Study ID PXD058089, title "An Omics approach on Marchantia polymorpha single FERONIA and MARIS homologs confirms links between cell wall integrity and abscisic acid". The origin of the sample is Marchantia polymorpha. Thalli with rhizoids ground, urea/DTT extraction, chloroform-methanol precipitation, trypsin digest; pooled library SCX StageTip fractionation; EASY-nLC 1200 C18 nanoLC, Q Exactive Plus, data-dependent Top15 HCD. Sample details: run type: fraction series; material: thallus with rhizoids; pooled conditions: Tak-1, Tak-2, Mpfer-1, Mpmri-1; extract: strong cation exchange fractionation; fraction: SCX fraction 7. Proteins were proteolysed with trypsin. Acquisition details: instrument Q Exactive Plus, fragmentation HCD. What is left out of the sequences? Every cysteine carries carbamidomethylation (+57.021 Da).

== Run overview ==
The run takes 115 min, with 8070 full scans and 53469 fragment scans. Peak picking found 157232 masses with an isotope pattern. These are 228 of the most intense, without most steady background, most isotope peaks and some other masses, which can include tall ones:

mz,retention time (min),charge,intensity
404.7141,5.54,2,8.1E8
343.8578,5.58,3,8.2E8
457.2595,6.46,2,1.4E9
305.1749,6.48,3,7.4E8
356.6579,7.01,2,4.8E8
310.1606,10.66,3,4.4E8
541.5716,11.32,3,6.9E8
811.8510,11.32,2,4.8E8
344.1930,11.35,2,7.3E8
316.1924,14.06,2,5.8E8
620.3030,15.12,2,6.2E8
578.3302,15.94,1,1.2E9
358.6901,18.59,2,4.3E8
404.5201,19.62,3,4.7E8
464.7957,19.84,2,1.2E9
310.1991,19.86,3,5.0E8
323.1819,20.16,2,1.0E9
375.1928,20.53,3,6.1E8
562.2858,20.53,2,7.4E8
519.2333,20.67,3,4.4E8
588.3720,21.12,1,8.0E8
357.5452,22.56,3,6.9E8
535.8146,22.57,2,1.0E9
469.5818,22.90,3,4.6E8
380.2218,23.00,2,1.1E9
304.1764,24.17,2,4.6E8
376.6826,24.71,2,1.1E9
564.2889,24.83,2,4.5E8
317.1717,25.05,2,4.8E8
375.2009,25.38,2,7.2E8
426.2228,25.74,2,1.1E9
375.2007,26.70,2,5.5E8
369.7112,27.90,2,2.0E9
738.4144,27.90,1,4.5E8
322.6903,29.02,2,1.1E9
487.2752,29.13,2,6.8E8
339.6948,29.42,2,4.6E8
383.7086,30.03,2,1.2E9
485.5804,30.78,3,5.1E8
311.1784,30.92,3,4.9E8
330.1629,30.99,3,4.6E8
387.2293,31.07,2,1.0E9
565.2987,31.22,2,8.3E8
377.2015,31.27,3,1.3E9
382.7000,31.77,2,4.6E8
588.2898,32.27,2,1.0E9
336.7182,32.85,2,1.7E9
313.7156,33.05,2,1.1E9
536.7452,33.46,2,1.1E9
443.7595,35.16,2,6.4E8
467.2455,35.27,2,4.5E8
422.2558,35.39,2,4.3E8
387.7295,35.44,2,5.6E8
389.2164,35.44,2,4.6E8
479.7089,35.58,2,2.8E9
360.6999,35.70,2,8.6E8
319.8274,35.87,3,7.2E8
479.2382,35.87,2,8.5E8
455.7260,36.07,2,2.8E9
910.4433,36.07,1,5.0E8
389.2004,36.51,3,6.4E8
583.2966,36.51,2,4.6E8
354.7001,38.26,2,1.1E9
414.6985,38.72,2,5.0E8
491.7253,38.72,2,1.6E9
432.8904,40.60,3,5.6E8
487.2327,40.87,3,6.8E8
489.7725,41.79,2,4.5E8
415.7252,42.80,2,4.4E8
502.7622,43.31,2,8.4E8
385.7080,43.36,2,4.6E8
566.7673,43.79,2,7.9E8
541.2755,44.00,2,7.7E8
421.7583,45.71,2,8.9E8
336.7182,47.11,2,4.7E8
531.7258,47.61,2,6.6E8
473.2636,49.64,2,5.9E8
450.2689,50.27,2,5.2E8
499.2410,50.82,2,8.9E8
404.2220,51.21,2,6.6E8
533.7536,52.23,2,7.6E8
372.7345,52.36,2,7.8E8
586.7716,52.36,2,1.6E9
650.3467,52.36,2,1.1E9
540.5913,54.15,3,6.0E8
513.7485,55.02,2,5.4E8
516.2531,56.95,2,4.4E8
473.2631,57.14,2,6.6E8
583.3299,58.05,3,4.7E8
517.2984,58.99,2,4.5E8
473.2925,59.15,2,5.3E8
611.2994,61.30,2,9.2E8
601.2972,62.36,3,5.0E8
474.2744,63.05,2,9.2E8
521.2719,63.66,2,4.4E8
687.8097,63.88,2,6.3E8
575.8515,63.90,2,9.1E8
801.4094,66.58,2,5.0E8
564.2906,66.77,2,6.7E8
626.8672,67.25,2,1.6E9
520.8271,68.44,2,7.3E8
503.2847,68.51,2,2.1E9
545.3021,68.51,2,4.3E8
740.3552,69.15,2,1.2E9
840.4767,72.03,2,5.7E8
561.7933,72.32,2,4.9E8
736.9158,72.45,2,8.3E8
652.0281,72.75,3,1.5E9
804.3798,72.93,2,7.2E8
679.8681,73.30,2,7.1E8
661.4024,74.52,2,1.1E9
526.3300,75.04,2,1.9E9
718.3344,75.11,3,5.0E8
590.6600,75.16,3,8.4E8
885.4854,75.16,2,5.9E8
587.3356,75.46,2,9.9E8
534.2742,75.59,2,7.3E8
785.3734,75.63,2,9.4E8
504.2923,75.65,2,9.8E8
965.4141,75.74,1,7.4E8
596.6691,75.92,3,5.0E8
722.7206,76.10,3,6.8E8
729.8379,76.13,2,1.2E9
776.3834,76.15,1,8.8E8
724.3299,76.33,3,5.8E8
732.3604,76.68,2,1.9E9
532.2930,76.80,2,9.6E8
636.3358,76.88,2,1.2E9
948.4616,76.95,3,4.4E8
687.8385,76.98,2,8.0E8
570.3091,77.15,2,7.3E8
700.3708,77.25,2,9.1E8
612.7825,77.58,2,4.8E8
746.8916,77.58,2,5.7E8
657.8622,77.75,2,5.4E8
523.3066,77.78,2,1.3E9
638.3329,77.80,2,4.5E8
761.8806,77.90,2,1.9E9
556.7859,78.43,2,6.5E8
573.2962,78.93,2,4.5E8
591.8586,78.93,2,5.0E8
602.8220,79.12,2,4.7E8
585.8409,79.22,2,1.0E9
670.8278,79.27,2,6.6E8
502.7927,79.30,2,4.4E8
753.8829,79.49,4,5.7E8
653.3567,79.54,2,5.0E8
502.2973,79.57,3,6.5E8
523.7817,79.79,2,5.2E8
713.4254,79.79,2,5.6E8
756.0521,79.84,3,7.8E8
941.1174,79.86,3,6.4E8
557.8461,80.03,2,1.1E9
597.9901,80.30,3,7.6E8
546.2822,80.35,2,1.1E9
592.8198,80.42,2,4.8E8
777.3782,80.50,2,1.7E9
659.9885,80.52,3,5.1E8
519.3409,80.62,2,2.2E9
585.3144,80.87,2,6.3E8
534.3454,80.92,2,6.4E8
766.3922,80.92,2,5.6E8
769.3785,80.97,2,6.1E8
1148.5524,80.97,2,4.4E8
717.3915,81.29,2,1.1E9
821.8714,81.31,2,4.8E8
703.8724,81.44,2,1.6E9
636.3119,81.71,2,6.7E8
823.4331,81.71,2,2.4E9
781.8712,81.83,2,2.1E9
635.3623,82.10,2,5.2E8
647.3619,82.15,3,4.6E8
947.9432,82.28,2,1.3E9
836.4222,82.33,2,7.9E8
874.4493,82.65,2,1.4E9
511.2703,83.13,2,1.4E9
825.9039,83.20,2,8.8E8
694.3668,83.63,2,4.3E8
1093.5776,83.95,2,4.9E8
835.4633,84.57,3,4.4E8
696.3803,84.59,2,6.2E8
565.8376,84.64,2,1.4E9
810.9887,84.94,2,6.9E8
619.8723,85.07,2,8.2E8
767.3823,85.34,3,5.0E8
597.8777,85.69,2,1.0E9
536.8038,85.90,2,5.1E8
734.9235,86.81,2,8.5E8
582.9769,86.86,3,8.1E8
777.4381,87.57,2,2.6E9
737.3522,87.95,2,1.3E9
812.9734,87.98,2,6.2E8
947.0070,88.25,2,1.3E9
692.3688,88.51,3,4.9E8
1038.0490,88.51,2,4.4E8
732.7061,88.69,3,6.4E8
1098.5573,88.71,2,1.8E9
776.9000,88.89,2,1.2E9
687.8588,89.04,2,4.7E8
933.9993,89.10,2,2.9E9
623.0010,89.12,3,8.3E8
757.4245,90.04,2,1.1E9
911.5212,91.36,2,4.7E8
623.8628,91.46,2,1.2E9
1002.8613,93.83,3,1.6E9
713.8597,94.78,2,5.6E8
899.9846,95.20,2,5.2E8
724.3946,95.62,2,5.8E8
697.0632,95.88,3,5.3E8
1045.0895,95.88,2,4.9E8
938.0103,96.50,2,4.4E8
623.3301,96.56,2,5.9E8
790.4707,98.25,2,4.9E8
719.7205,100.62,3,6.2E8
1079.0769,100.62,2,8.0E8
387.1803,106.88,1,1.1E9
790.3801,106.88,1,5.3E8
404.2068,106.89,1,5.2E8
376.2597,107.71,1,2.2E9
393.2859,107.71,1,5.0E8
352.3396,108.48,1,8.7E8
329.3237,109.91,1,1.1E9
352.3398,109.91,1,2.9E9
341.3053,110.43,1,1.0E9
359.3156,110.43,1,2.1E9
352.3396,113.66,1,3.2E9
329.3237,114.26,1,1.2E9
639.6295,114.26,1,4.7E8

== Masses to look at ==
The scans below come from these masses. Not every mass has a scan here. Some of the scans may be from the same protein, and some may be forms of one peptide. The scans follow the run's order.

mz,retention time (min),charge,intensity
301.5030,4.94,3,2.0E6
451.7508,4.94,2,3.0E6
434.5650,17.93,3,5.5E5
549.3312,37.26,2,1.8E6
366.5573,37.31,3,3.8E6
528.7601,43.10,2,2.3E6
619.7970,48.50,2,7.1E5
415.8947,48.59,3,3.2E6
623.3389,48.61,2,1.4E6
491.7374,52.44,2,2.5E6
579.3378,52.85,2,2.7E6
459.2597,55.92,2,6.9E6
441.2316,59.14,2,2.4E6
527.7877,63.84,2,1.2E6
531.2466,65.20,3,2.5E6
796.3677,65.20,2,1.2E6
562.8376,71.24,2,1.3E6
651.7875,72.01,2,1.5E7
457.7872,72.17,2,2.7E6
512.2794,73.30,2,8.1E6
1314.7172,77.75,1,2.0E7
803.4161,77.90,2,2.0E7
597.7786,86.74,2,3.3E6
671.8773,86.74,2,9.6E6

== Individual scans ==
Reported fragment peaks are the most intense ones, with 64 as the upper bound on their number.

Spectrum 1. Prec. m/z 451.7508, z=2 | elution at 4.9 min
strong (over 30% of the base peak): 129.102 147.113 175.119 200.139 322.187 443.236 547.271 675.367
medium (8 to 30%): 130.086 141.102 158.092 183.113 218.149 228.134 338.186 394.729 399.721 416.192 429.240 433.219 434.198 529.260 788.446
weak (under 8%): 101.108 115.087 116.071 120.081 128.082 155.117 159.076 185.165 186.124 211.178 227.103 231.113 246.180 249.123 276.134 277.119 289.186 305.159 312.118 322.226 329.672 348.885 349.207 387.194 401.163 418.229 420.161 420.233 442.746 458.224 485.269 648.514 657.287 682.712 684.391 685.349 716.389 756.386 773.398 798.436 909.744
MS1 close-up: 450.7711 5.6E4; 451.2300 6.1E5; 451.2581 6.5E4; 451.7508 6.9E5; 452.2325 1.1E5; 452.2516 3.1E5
Peak assignments:
147.113  y1 +K
218.149  y2 +A
289.186  y3 +A
418.229  y4 +E
547.271  y5 +E
675.367  y6 +K
338.186  y6 2+
788.446  y7 +L
394.729  y7 2+
228.134  b2 +NL
485.269  b4 +KE
685.349  b6 +EA
756.386  b7 +A
129.102  y1-H2O
130.086  y1-NH3
529.260  y5-H2O
329.672  y6-NH3 2+
200.139  a2
442.746  parent-H2O 2+
443.236  parent-NH3 2+
401.163  int EEAA
458.224  int KEEA
101.108  immonium K
Call: NLKEEAAK 99%
From: ZZ-type domain-containing protein (AXG93_4368s2420, A0A176VZR7)

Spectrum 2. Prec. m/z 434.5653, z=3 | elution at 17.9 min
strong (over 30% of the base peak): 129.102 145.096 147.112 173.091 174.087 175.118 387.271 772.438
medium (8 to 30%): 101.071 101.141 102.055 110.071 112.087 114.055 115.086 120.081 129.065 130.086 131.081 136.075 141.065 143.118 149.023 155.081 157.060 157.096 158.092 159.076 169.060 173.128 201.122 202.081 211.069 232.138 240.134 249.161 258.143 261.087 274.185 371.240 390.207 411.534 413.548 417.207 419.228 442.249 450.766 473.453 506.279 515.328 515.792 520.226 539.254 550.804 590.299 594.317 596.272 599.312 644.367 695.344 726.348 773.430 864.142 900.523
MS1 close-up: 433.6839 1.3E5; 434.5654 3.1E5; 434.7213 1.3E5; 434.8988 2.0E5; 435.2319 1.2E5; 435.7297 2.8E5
Peak assignments:
175.118  y1 +R
274.185  y2 +V
387.271  y3 +L
515.328  y4 +Q
644.367  y5 +E
900.523  y7 +KQ
450.766  y7 2+
550.804  y9 2+ +AE
594.317  y10 2+ +S
202.081  b2 +NS
158.092  y1-NH3
442.249  y7-NH3 2+
506.279  y8-H2O 2+
174.087  a2
101.071  immonium Q
102.055  immonium E
112.087  immonium R-NH3
Call: NSAEKQEQLVR 99%
From: ZZ-type domain-containing protein (AXG93_4368s2420, A0A176VZR7)

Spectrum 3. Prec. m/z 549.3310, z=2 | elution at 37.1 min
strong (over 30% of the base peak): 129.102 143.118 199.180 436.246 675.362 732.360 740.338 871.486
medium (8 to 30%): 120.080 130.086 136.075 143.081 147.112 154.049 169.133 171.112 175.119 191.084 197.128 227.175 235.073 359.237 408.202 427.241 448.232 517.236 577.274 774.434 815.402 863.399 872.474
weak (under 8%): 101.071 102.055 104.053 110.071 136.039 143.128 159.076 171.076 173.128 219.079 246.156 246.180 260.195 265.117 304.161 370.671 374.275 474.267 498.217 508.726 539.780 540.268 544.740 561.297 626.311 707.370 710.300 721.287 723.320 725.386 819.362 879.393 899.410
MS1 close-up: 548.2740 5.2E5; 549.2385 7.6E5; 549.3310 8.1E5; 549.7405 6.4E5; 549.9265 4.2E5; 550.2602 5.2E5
Peak assignments:
147.112  y1 +K
246.180  y2 +V
374.275  y3 +K
675.362  y6 +GED
774.434  y7 +V
871.486  y8 +P
436.246  y8 2+
227.175  b2 +LI
129.102  y1-H2O
130.086  y1-NH3
427.241  y8-H2O 2+
199.180  a2
498.217  int PVGED
626.311  int PVGEDK
102.055  immonium E
Call: LIPVGEDKVK 90%
From: Bet v I/Major latex protein domain-containing protein (AXG93_93s1360, A0A176WS92)
Probably co-isolated: SM[Oxidation]MGNSDLAR, charge 2, m/z 549.24; its peaks: y1 175.119, b2 235.073, y2 246.156, y3 359.237, y4 474.267, y5 561.297, y7 732.360, y8 863.399

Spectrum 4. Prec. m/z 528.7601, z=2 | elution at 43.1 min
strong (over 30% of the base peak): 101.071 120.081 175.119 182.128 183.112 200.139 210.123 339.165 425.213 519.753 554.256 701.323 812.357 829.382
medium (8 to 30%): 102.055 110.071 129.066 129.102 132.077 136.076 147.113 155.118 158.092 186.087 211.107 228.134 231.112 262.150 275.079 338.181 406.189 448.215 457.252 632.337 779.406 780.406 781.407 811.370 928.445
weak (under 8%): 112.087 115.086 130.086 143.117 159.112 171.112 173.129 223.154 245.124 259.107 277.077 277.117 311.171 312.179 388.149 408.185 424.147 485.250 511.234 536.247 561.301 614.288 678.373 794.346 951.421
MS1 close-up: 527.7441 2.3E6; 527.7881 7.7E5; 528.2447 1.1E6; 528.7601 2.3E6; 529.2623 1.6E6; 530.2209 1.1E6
Peak assignments:
175.119  y1 +R
262.150  y2 +S
425.213  y3 +Y
554.256  y4 +E
701.323  y5 +F
829.382  y6 +Q
928.445  y7 +V
228.134  b2 +QV
158.092  y1-NH3
245.124  y2-NH3
408.185  y3-NH3
536.247  y4-H2O
811.370  y6-H2O
812.357  y6-NH3
406.189  y6-H2O 2+
210.123  b2-H2O
211.107  b2-NH3
338.181  b3-H2O
339.165  b3-NH3
485.250  b4-H2O
614.288  b5-H2O
101.071  a1
200.139  a2
519.753  parent-H2O 2+
259.107  int FE-H2O
277.117  int FE
102.055  immonium E
112.087  immonium R-NH3
120.081  immonium F
136.076  immonium Y
Call: QVQFEYSR 99%
From: ZZ-type domain-containing protein (AXG93_4368s2420, A0A176VZR7)

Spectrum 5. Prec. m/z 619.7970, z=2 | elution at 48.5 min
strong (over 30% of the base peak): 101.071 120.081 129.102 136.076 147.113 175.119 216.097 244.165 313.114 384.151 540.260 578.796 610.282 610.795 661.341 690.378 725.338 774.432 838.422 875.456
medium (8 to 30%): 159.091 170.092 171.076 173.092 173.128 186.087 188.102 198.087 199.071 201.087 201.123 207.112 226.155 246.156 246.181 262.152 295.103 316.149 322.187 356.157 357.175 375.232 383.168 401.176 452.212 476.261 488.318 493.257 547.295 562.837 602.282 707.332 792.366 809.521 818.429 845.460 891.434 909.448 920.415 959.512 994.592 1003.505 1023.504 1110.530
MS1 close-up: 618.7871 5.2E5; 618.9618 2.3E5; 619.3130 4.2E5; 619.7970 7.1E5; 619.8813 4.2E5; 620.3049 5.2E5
Peak assignments:
175.119  y1 +R
322.187  y2 +F
540.260  y4 +AM[Oxidation]
725.338  y6 +NA
838.422  y7 +L
1023.504  y9 +NA
1110.530  y10 +S
216.097  b2 +QS
401.176  b4 +NA
476.261  y4-CH4SO
547.295  y5-CH4SO
661.341  y6-CH4SO
845.460  y8-CH4SO
198.087  b2-H2O
199.071  b2-NH3
313.114  b3-NH3
383.168  b4-H2O
384.151  b4-NH3
101.071  a1
188.102  a2
610.795  parent-H2O 2+
186.087  int NA
120.081  immonium F
Call: QSNALNAAM[Oxidation]FR 90%
From: Uncharacterized protein (AXG93_1864s1370, A0A176WPH4)

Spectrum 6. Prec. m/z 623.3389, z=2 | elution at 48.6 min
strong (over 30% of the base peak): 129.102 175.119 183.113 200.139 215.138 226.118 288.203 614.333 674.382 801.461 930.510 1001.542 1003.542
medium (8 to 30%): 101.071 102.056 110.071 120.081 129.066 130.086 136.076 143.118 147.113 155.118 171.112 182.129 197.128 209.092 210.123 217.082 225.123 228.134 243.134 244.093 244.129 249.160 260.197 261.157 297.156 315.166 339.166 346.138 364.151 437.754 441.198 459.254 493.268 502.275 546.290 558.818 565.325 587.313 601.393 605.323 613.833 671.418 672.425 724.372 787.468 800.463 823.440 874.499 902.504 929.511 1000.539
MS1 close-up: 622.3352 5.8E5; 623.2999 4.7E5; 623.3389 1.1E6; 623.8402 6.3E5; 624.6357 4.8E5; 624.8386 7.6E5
Peak assignments:
175.119  y1 +R
288.203  y2 +L
546.290  y4 +EE
674.382  y5 +K
787.468  y6 +L
874.499  y7 +S
437.754  y7 2+
1003.542  y8 +E
502.275  y8 2+
558.818  y9 2+ +I
243.134  b2 +EI
493.268  y8-H2O 2+
225.123  b2-H2O
441.198  b4-H2O
102.056  a1
215.138  a2
614.333  parent-H2O 2+
Call: EIESLKEELR 99%
From: ZZ-type domain-containing protein (AXG93_4368s2420, A0A176VZR7)

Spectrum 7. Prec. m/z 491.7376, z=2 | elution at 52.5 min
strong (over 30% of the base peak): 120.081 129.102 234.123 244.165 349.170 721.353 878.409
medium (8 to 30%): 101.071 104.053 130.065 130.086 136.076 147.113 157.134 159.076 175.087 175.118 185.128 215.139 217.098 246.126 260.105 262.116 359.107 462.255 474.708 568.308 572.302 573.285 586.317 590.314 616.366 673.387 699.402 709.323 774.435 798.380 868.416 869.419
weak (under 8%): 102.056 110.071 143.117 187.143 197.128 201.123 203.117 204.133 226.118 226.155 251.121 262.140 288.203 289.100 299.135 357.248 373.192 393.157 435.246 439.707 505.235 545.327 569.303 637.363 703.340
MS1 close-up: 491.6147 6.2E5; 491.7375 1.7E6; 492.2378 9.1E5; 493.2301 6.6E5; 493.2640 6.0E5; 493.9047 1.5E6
Peak assignments:
147.113  y1 +K
262.140  y2 +D
349.170  y3 +S
462.255  y4 +L
590.314  y5 +Q
721.353  y6 +M
868.416  y7 +F
262.116  b2 +NF
393.157  b3 +M
129.102  y1-H2O
130.086  y1-NH3
572.302  y5-H2O
573.285  y5-NH3
703.340  y6-H2O
234.123  a2
201.123  int LS
260.105  int MQ
373.192  int MQL
101.071  immonium Q
104.053  immonium M
120.081  immonium F
Call: NFMQLSDK 99%
From: ZZ-type domain-containing protein (AXG93_4368s2420, A0A176VZR7)
Probably co-isolated: KQDITITGASTLPK, charge 3, m/z 491.62; its peaks: y2 244.165, y3 357.248, y5 545.327, b5 586.317, y6 616.366, y7 673.387, b6 699.402, y8 774.435

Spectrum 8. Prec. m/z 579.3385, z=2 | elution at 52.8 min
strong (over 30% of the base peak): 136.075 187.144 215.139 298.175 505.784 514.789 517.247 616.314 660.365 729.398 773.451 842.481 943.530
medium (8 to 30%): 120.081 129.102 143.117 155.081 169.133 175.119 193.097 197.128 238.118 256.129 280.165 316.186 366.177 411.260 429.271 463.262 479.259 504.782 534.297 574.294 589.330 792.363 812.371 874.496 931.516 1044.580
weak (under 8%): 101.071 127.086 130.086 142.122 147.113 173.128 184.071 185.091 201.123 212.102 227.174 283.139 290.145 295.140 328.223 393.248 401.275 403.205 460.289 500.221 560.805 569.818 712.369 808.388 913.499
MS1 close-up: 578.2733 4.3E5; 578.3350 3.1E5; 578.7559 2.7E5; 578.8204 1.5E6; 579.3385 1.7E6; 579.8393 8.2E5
Peak assignments:
175.119  y1 +R
403.205  y3 +NN
517.247  y4 +N
616.314  y5 +V
729.398  y6 +L
842.481  y7 +L
943.530  y8 +T
1044.580  y9 +T
215.139  b2 +LT
316.186  b3 +T
429.271  b4 +L
500.221  y4-NH3
712.369  y6-NH3
463.262  y8-H2O 2+
197.128  b2-H2O
298.175  b3-H2O
411.260  b4-H2O
187.144  a2
401.275  a4
227.174  int LL
328.223  int TLL
Call: LTTLLVNNNR 99%
From: U2A'/phosphoprotein 32 family A C-terminal domain-containing protein (AXG93_3822s1270, A0A176WLG5)
Probably co-isolated: AGPGTIAEATIR, charge 2, m/z 578.82; its peaks: b4 283.139, y4 460.289, y5 589.330, y6 660.365, y7 773.451, y8 874.496, y9 931.516

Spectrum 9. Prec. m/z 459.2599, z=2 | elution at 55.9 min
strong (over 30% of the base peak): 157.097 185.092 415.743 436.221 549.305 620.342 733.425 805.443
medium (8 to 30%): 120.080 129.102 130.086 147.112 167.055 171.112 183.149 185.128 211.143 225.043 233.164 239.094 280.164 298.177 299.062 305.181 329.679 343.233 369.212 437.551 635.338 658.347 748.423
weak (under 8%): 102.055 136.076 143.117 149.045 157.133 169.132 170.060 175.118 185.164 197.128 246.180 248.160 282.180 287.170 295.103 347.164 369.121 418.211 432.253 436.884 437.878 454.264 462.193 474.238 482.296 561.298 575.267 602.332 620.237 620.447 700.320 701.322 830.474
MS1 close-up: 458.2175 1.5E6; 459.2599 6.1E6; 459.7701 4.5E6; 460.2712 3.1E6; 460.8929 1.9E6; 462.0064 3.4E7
Peak assignments:
147.112  y1 +K
248.160  y2 +T
305.181  y3 +G
436.221  y4 +M
549.305  y5 +I
620.342  y6 +A
733.425  y7 +L
830.474  y8 +P
415.743  y8 2+
185.092  b2 +SP
298.177  b3 +L
369.212  b4 +A
482.296  b5 +I
129.102  y1-H2O
130.086  y1-NH3
287.170  y3-H2O
418.211  y4-H2O
602.332  y6-H2O
280.164  b3-H2O
157.097  a2
157.133  int LA-CO
183.149  int PL-CO
185.128  int LA
211.143  int PL
282.180  int PLA
Call: SPLAIMGTK 99%
From: Uncharacterized protein (AXG93_1864s1370, A0A176WPH4)
Probably co-isolated: IGLYEPVK, charge 2, m/z 459.77; its peaks: b2 171.112, y2 246.180, y3 343.233, y5 635.338, y6 748.423, y7 805.443

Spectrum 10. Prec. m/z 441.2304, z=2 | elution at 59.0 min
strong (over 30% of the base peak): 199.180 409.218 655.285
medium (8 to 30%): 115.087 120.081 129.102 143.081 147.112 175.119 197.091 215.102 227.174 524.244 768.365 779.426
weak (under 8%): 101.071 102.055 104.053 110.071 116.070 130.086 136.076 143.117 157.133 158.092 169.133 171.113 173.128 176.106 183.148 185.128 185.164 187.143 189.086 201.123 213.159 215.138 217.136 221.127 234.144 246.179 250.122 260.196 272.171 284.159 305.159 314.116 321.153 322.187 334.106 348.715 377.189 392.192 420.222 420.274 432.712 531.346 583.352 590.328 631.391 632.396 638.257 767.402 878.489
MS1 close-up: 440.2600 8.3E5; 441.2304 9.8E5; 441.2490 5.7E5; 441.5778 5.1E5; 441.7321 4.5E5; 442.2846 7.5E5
Peak assignments:
175.119  y1 +R
322.187  y2 +F
409.218  y3 +S
524.244  y4 +D
655.285  y5 +M
768.365  y6 +I
227.174  b2 +II
158.092  y1-NH3
305.159  y2-NH3
392.192  y3-NH3
638.257  y5-NH3
199.180  a2
432.712  parent-NH3 2+
334.106  int MDS
104.053  immonium M
120.081  immonium F
Call: IIMDSFR 99%
From: Uncharacterized protein (AXG93_3415s1150, A0A176WGX9)

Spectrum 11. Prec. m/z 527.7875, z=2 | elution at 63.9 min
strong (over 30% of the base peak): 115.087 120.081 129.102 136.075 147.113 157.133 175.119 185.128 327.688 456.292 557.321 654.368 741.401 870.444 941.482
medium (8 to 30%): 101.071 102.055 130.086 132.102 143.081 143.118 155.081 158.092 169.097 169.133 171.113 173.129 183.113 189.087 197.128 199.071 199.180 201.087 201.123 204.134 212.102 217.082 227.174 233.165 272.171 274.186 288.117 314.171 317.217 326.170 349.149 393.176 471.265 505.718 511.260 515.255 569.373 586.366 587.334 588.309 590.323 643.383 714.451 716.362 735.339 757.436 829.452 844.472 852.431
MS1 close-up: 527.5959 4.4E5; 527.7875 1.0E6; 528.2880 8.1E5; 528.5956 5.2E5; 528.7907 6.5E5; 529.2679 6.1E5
Peak assignments:
175.119  y1 +R
274.186  y2 +V
557.321  y4 +PW
654.368  y5 +P
327.688  y5 2+
741.401  y6 +S
870.444  y7 +E
941.482  y8 +A
185.128  b2 +LA
314.171  b3 +E
158.092  y1-NH3
852.431  y7-H2O
157.133  a2
189.087  int ES-CO
199.071  int ES-H2O
201.087  int AE
217.082  int ES
288.117  int AES
102.055  immonium E
Call: LAESPPWVR 99%
From: Uncharacterized protein (AXG93_3415s1150, A0A176WGX9)

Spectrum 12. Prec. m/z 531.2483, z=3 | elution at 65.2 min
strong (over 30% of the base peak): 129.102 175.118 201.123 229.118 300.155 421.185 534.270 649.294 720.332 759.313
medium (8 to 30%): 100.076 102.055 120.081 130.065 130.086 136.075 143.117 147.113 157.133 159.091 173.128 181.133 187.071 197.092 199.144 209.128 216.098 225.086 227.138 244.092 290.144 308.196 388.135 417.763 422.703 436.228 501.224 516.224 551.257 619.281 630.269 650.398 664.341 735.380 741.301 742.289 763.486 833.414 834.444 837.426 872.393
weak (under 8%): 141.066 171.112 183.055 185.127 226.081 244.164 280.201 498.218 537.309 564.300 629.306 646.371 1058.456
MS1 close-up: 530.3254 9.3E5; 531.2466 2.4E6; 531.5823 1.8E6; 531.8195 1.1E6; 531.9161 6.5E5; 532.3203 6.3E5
Peak assignments:
175.118  y1 +R
290.144  y2 +D
421.185  y3 +M
534.270  y4 +L
649.294  y5 +D
720.332  y6 +A
833.414  y7 +I
244.092  b2 +NE
501.224  b4 +KE
630.269  b5 +E
759.313  b6 +E
872.393  b7 +I
1058.456  b9 +AD
226.081  b2-H2O
741.301  b6-H2O
742.289  b6-NH3
216.098  a2
157.133  int IA-CO
185.127  int IA
187.071  int AD
201.123  int DL-CO
229.118  int DL
300.155  int IAD
388.135  int EEE
516.224  int EKEE
102.055  immonium E
Call: NEKEEEIADLMDR 99%
From: ZZ-type domain-containing protein (AXG93_4368s2420, A0A176VZR7)

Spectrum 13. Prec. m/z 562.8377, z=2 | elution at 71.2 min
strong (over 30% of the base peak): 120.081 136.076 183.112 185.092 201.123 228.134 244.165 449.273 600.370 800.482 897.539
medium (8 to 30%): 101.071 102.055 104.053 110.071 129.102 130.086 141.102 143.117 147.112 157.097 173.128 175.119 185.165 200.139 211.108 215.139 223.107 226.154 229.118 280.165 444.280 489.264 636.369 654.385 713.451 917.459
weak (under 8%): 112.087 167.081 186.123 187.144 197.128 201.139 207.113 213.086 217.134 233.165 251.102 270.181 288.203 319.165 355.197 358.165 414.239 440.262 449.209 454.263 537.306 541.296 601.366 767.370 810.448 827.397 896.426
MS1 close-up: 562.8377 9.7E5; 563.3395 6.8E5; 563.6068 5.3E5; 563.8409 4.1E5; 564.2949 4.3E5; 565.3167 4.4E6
Peak assignments:
147.112  y1 +K
244.165  y2 +P
444.280  y4 +SL
600.370  y6 +GV
713.451  y7 +I
800.482  y8 +S
897.539  y9 +P
449.273  y9 2+
228.134  b2 +IN
129.102  y1-H2O
130.086  y1-NH3
226.154  y2-H2O
440.262  y9-H2O 2+
211.108  b2-NH3
200.139  a2
157.097  int GV
167.081  int PS-H2O
173.128  int SI-CO
183.112  int SI-H2O
185.092  int PS
201.123  int SI
270.181  int IGV
355.197  int PSIG
454.263  int PSIGV
541.296  int PSIGVS
Call: INPSIGVSLPK 99%
From: U2A'/phosphoprotein 32 family A C-terminal domain-containing protein (AXG93_3822s1270, A0A176WLG5)

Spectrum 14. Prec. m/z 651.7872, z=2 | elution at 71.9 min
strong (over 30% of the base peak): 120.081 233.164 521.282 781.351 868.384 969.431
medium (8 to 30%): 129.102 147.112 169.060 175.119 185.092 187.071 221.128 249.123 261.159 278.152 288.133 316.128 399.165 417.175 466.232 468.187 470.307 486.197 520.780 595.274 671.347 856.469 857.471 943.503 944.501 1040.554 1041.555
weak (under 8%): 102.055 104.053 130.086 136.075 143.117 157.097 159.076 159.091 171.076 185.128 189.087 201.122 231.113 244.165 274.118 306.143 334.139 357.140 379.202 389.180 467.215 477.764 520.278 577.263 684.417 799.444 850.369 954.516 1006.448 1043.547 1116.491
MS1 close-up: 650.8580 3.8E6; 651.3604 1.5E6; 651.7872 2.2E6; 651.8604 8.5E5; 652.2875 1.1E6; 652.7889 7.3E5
Peak assignments:
147.112  y1 +K
278.152  y2 +M
379.202  y3 +T
466.232  y4 +S
595.274  y5 +E
781.351  y6 +W
868.384  y7 +S
969.431  y8 +T
1116.491  y9 +F
187.071  b2 +EG
334.139  b3 +F
129.102  y1-H2O
130.086  y1-NH3
577.263  y5-H2O
850.369  y7-H2O
169.060  b2-H2O
316.128  b3-H2O
417.175  b4-H2O
102.055  a1
159.076  a2
306.143  a3
171.076  int TS-H2O
189.087  int TS
221.128  int FT-CO
231.113  int FT-H2O
249.123  int FT
274.118  int SW
104.053  immonium M
120.081  immonium F
159.091  immonium W
Call: EGFTSWESTMK 99%
From: Bet v I/Major latex protein domain-containing protein (AXG93_93s1360, A0A176WS92)

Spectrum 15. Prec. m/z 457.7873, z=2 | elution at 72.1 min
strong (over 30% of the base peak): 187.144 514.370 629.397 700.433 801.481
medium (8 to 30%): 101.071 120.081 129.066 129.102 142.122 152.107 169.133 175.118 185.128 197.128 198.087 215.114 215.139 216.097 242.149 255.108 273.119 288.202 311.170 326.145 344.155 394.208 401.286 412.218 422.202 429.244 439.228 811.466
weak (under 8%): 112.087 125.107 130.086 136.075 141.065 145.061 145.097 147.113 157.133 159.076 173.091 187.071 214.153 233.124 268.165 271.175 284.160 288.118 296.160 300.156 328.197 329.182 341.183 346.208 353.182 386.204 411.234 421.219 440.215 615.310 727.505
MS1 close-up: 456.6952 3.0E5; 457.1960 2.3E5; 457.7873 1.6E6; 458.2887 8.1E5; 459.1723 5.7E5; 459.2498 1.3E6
Peak assignments:
175.118  y1 +R
288.202  y2 +L
401.286  y3 +I
514.370  y4 +L
629.397  y5 +D
700.433  y6 +A
801.481  y7 +T
215.139  b2 +LT
271.175  y2-NH3
197.128  b2-H2O
268.165  b3-H2O
187.144  a2
145.097  int TA-CO
159.076  int AD-CO
173.091  int TA
187.071  int AD
288.118  int TAD
300.156  int ADL
112.087  immonium R-NH3
Call: LTADLILR 99%
From: U2A'/phosphoprotein 32 family A C-terminal domain-containing protein (AXG93_3822s1270, A0A176WLG5)

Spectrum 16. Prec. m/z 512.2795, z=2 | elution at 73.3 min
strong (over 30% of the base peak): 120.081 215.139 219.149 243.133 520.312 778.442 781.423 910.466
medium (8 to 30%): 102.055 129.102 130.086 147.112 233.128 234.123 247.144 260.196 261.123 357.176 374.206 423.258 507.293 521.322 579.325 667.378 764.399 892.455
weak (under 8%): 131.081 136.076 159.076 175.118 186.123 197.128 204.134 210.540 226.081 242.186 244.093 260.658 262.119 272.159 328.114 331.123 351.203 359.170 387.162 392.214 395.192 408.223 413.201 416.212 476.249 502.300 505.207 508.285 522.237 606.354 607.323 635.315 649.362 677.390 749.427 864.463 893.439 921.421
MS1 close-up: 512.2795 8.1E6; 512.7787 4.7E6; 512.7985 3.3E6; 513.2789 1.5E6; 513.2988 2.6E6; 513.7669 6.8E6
Peak assignments:
147.112  y1 +K
260.196  y2 +L
423.258  y3 +Y
520.312  y4 +P
260.658  y4 2+
667.378  y5 +F
781.423  y6 +N
910.466  y7 +E
243.133  b2 +LE
357.176  b3 +N
129.102  y1-H2O
130.086  y1-NH3
242.186  y2-H2O
502.300  y4-H2O
764.399  y6-NH3
892.455  y7-H2O
893.439  y7-NH3
215.139  a2
226.081  int EN-H2O
233.128  int PY-CO
234.123  int NF-CO
244.093  int EN
261.123  int PY
262.119  int NF
359.170  int NFP
374.206  int PYL
522.237  int NFPY
102.055  immonium E
120.081  immonium F
136.076  immonium Y
Call: LENFPYLK 99%
From: U2A'/phosphoprotein 32 family A C-terminal domain-containing protein (AXG93_3822s1270, A0A176WLG5)

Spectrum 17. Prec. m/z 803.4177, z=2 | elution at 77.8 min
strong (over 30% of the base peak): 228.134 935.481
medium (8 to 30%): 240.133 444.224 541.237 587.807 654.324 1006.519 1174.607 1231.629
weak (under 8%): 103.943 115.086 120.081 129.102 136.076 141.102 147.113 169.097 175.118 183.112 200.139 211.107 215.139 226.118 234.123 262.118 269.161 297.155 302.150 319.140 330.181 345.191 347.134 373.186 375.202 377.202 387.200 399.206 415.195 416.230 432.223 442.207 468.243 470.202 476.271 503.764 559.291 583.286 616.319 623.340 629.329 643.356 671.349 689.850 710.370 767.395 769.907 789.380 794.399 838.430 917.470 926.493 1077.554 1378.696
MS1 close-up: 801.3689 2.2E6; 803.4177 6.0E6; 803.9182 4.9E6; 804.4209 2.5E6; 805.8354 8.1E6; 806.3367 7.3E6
Peak assignments:
147.113  y1 +K
377.202  y3 +TE
476.271  y4 +V
623.340  y5 +F
710.370  y6 +S
767.395  y7 +G
838.430  y8 +A
935.481  y9 +P
468.243  y9 2+
1006.519  y10 +A
503.764  y10 2+
1077.554  y11 +A
1174.607  y12 +P
587.807  y12 2+
1231.629  y13 +G
616.319  y13 2+
1378.696  y14 +F
689.850  y14 2+
228.134  b2 +IN
375.202  b3 +F
432.223  b4 +G
671.349  b7 +PAA
129.102  y1-H2O
917.470  y9-H2O
211.107  b2-NH3
415.195  b4-NH3
583.286  b6-NH3
654.324  b7-NH3
200.139  a2
643.356  a7
141.102  int PA-CO
169.097  int PA
226.118  int GPA
234.123  int NF-CO
240.133  int PAA
262.118  int NF
297.155  int GPAA
302.150  int FGP
319.140  int NFG
373.186  int FGPA
120.081  immonium F
Call: INFGPAAPAGSFVTEK 99%
From: Bet v I/Major latex protein domain-containing protein (AXG93_93s1360, A0A176WS92)

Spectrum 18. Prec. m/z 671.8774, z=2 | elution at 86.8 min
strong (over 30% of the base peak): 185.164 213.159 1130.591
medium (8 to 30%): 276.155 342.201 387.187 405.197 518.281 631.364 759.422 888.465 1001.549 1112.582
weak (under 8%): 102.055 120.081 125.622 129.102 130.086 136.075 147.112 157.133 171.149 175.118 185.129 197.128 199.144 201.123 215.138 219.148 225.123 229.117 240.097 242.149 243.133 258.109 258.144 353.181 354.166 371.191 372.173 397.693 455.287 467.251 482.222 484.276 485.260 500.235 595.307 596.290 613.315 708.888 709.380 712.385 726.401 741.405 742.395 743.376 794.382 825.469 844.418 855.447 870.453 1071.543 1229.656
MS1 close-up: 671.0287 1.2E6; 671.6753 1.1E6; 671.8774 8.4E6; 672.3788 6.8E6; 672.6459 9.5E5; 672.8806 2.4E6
Peak assignments:
147.112  y1 +K
276.155  y2 +E
405.197  y3 +E
518.281  y4 +L
631.364  y5 +L
759.422  y6 +Q
888.465  y7 +E
1001.549  y8 +L
1130.591  y9 +E
1229.656  y10 +V
213.159  b2 +LV
342.201  b3 +E
455.287  b4 +L
712.385  b6 +EQ
825.469  b7 +L
129.102  y1-H2O
130.086  y1-NH3
258.144  y2-H2O
387.187  y3-H2O
741.405  y6-H2O
742.395  y6-NH3
870.453  y7-H2O
1112.582  y9-H2O
185.164  a2
201.123  int VE-CO
215.138  int EL-CO
225.123  int EL-H2O
229.117  int VE
240.097  int EQ-H2O
242.149  int QL
243.133  int EL
258.109  int EQ
353.181  int LEQ-H2O
354.166  int ELE-H2O
371.191  int LEQ
372.173  int ELE
484.276  int LEQL
485.260  int LLEE
500.235  int ELEQ
102.055  immonium E
Call: LVELEQLLEEK 99%
From: ZZ-type domain-containing protein (AXG93_4368s2420, A0A176VZR7)

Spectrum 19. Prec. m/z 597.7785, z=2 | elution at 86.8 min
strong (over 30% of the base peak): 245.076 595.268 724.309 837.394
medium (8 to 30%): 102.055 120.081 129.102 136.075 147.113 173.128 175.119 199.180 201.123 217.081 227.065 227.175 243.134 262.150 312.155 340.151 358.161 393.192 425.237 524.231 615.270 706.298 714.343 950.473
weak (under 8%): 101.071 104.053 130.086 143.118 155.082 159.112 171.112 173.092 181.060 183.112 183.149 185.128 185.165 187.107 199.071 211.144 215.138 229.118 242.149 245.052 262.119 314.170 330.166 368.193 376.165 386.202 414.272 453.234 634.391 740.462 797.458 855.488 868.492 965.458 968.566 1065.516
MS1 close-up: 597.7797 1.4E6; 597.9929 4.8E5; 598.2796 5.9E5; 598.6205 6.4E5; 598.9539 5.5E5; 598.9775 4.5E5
Peak assignments:
175.119  y1 +R
262.150  y2 +S
393.192  y3 +M
524.231  y4 +M
595.268  y5 +A
724.309  y6 +E
837.394  y7 +L
950.473  y8 +I
1065.516  y9 +D
245.076  b2 +ED
358.161  b3 +I
376.165  y3-NH3
706.298  y6-H2O
227.065  b2-H2O
340.151  b3-H2O
453.234  b4-H2O
102.055  a1
217.081  a2
330.166  a3
199.180  int IL-CO
201.123  int DI-CO
215.138  int LE-CO
227.175  int IL
229.118  int DI
243.134  int LE
314.170  int LEA
104.053  immonium M
Call: EDILEAMMSR 99%
From: Uncharacterized protein (AXG93_1864s1370, A0A176WPH4)
Probably co-isolated: IRDDDVPLAYFAVAVK, charge 3, m/z 597.99; its peaks: y1 147.113, b5 615.270, y6 634.391, b6 714.343, y7 797.458, y8 868.492

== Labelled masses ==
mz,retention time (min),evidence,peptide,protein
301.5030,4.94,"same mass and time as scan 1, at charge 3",NLKEEAAK,ZZ-type domain-containing protein (A0A176VZR7)
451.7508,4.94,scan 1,NLKEEAAK,ZZ-type domain-containing protein (A0A176VZR7)
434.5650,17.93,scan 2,NSAEKQEQLVR,ZZ-type domain-containing protein (A0A176VZR7)
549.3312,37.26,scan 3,LIPVGEDKVK,Bet v I/Major latex protein domain-containing protein (A0A176WS92)
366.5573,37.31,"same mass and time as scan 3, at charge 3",LIPVGEDKVK,Bet v I/Major latex protein domain-containing protein (A0A176WS92)
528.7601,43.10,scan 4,QVQFEYSR,ZZ-type domain-containing protein (A0A176VZR7)
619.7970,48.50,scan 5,QSNALNAAM[Oxidation]FR,Uncharacterized protein (A0A176WPH4)
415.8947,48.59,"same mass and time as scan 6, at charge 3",EIESLKEELR,ZZ-type domain-containing protein (A0A176VZR7)
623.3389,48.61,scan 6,EIESLKEELR,ZZ-type domain-containing protein (A0A176VZR7)
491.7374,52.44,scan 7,NFMQLSDK,ZZ-type domain-containing protein (A0A176VZR7)
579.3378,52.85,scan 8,LTTLLVNNNR,U2A'/phosphoprotein 32 family A C-terminal domain-containing protein (A0A176WLG5)
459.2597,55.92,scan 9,SPLAIMGTK,Uncharacterized protein (A0A176WPH4)
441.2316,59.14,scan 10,IIMDSFR,Uncharacterized protein (A0A176WGX9)
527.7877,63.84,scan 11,LAESPPWVR,Uncharacterized protein (A0A176WGX9)
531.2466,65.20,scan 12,NEKEEEIADLMDR,ZZ-type domain-containing protein (A0A176VZR7)
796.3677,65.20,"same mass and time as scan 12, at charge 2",NEKEEEIADLMDR,ZZ-type domain-containing protein (A0A176VZR7)
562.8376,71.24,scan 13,INPSIGVSLPK,U2A'/phosphoprotein 32 family A C-terminal domain-containing protein (A0A176WLG5)
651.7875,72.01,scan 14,EGFTSWESTMK,Bet v I/Major latex protein domain-containing protein (A0A176WS92)
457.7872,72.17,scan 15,LTADLILR,U2A'/phosphoprotein 32 family A C-terminal domain-containing protein (A0A176WLG5)
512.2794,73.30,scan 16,LENFPYLK,U2A'/phosphoprotein 32 family A C-terminal domain-containing protein (A0A176WLG5)
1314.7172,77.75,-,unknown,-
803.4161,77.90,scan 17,INFGPAAPAGSFVTEK,Bet v I/Major latex protein domain-containing protein (A0A176WS92)
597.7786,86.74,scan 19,EDILEAMMSR,Uncharacterized protein (A0A176WPH4)
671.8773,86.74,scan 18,LVELEQLLEEK,ZZ-type domain-containing protein (A0A176VZR7)

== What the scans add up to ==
- Scans 1, 2, 4, 6, 7, 12 and 18: 7 peptides of ZZ-type domain-containing protein (AXG93_4368s2420, A0A176VZR7). These scans cover residues 323-330, 389-396, 592-602, 824-831, 864-874, 1003-1015 and 1043-1052 of its 1287 residues.
- Scans 3, 14 and 17: 3 peptides of Bet v I/Major latex protein domain-containing protein (AXG93_93s1360, A0A176WS92). These scans cover residues 55-70 and 93-113 of its 155 residues.
- Scans 5, 9 and 19: 3 peptides of Uncharacterized protein (AXG93_1864s1370, A0A176WPH4). These scans cover residues 96-106, 291-299 and 328-337 of its 348 residues.
- Scans 8, 13, 15 and 16: 4 peptides of U2A'/phosphoprotein 32 family A C-terminal domain-containing protein (AXG93_3822s1270, A0A176WLG5). These scans cover residues 4-11, 57-64, 66-75 and 79-89 of its 272 residues.
- Scans 10 and 11: 2 peptides of Uncharacterized protein (AXG93_3415s1150, A0A176WGX9). These scans cover residues 151-157 and 174-182 of its 297 residues.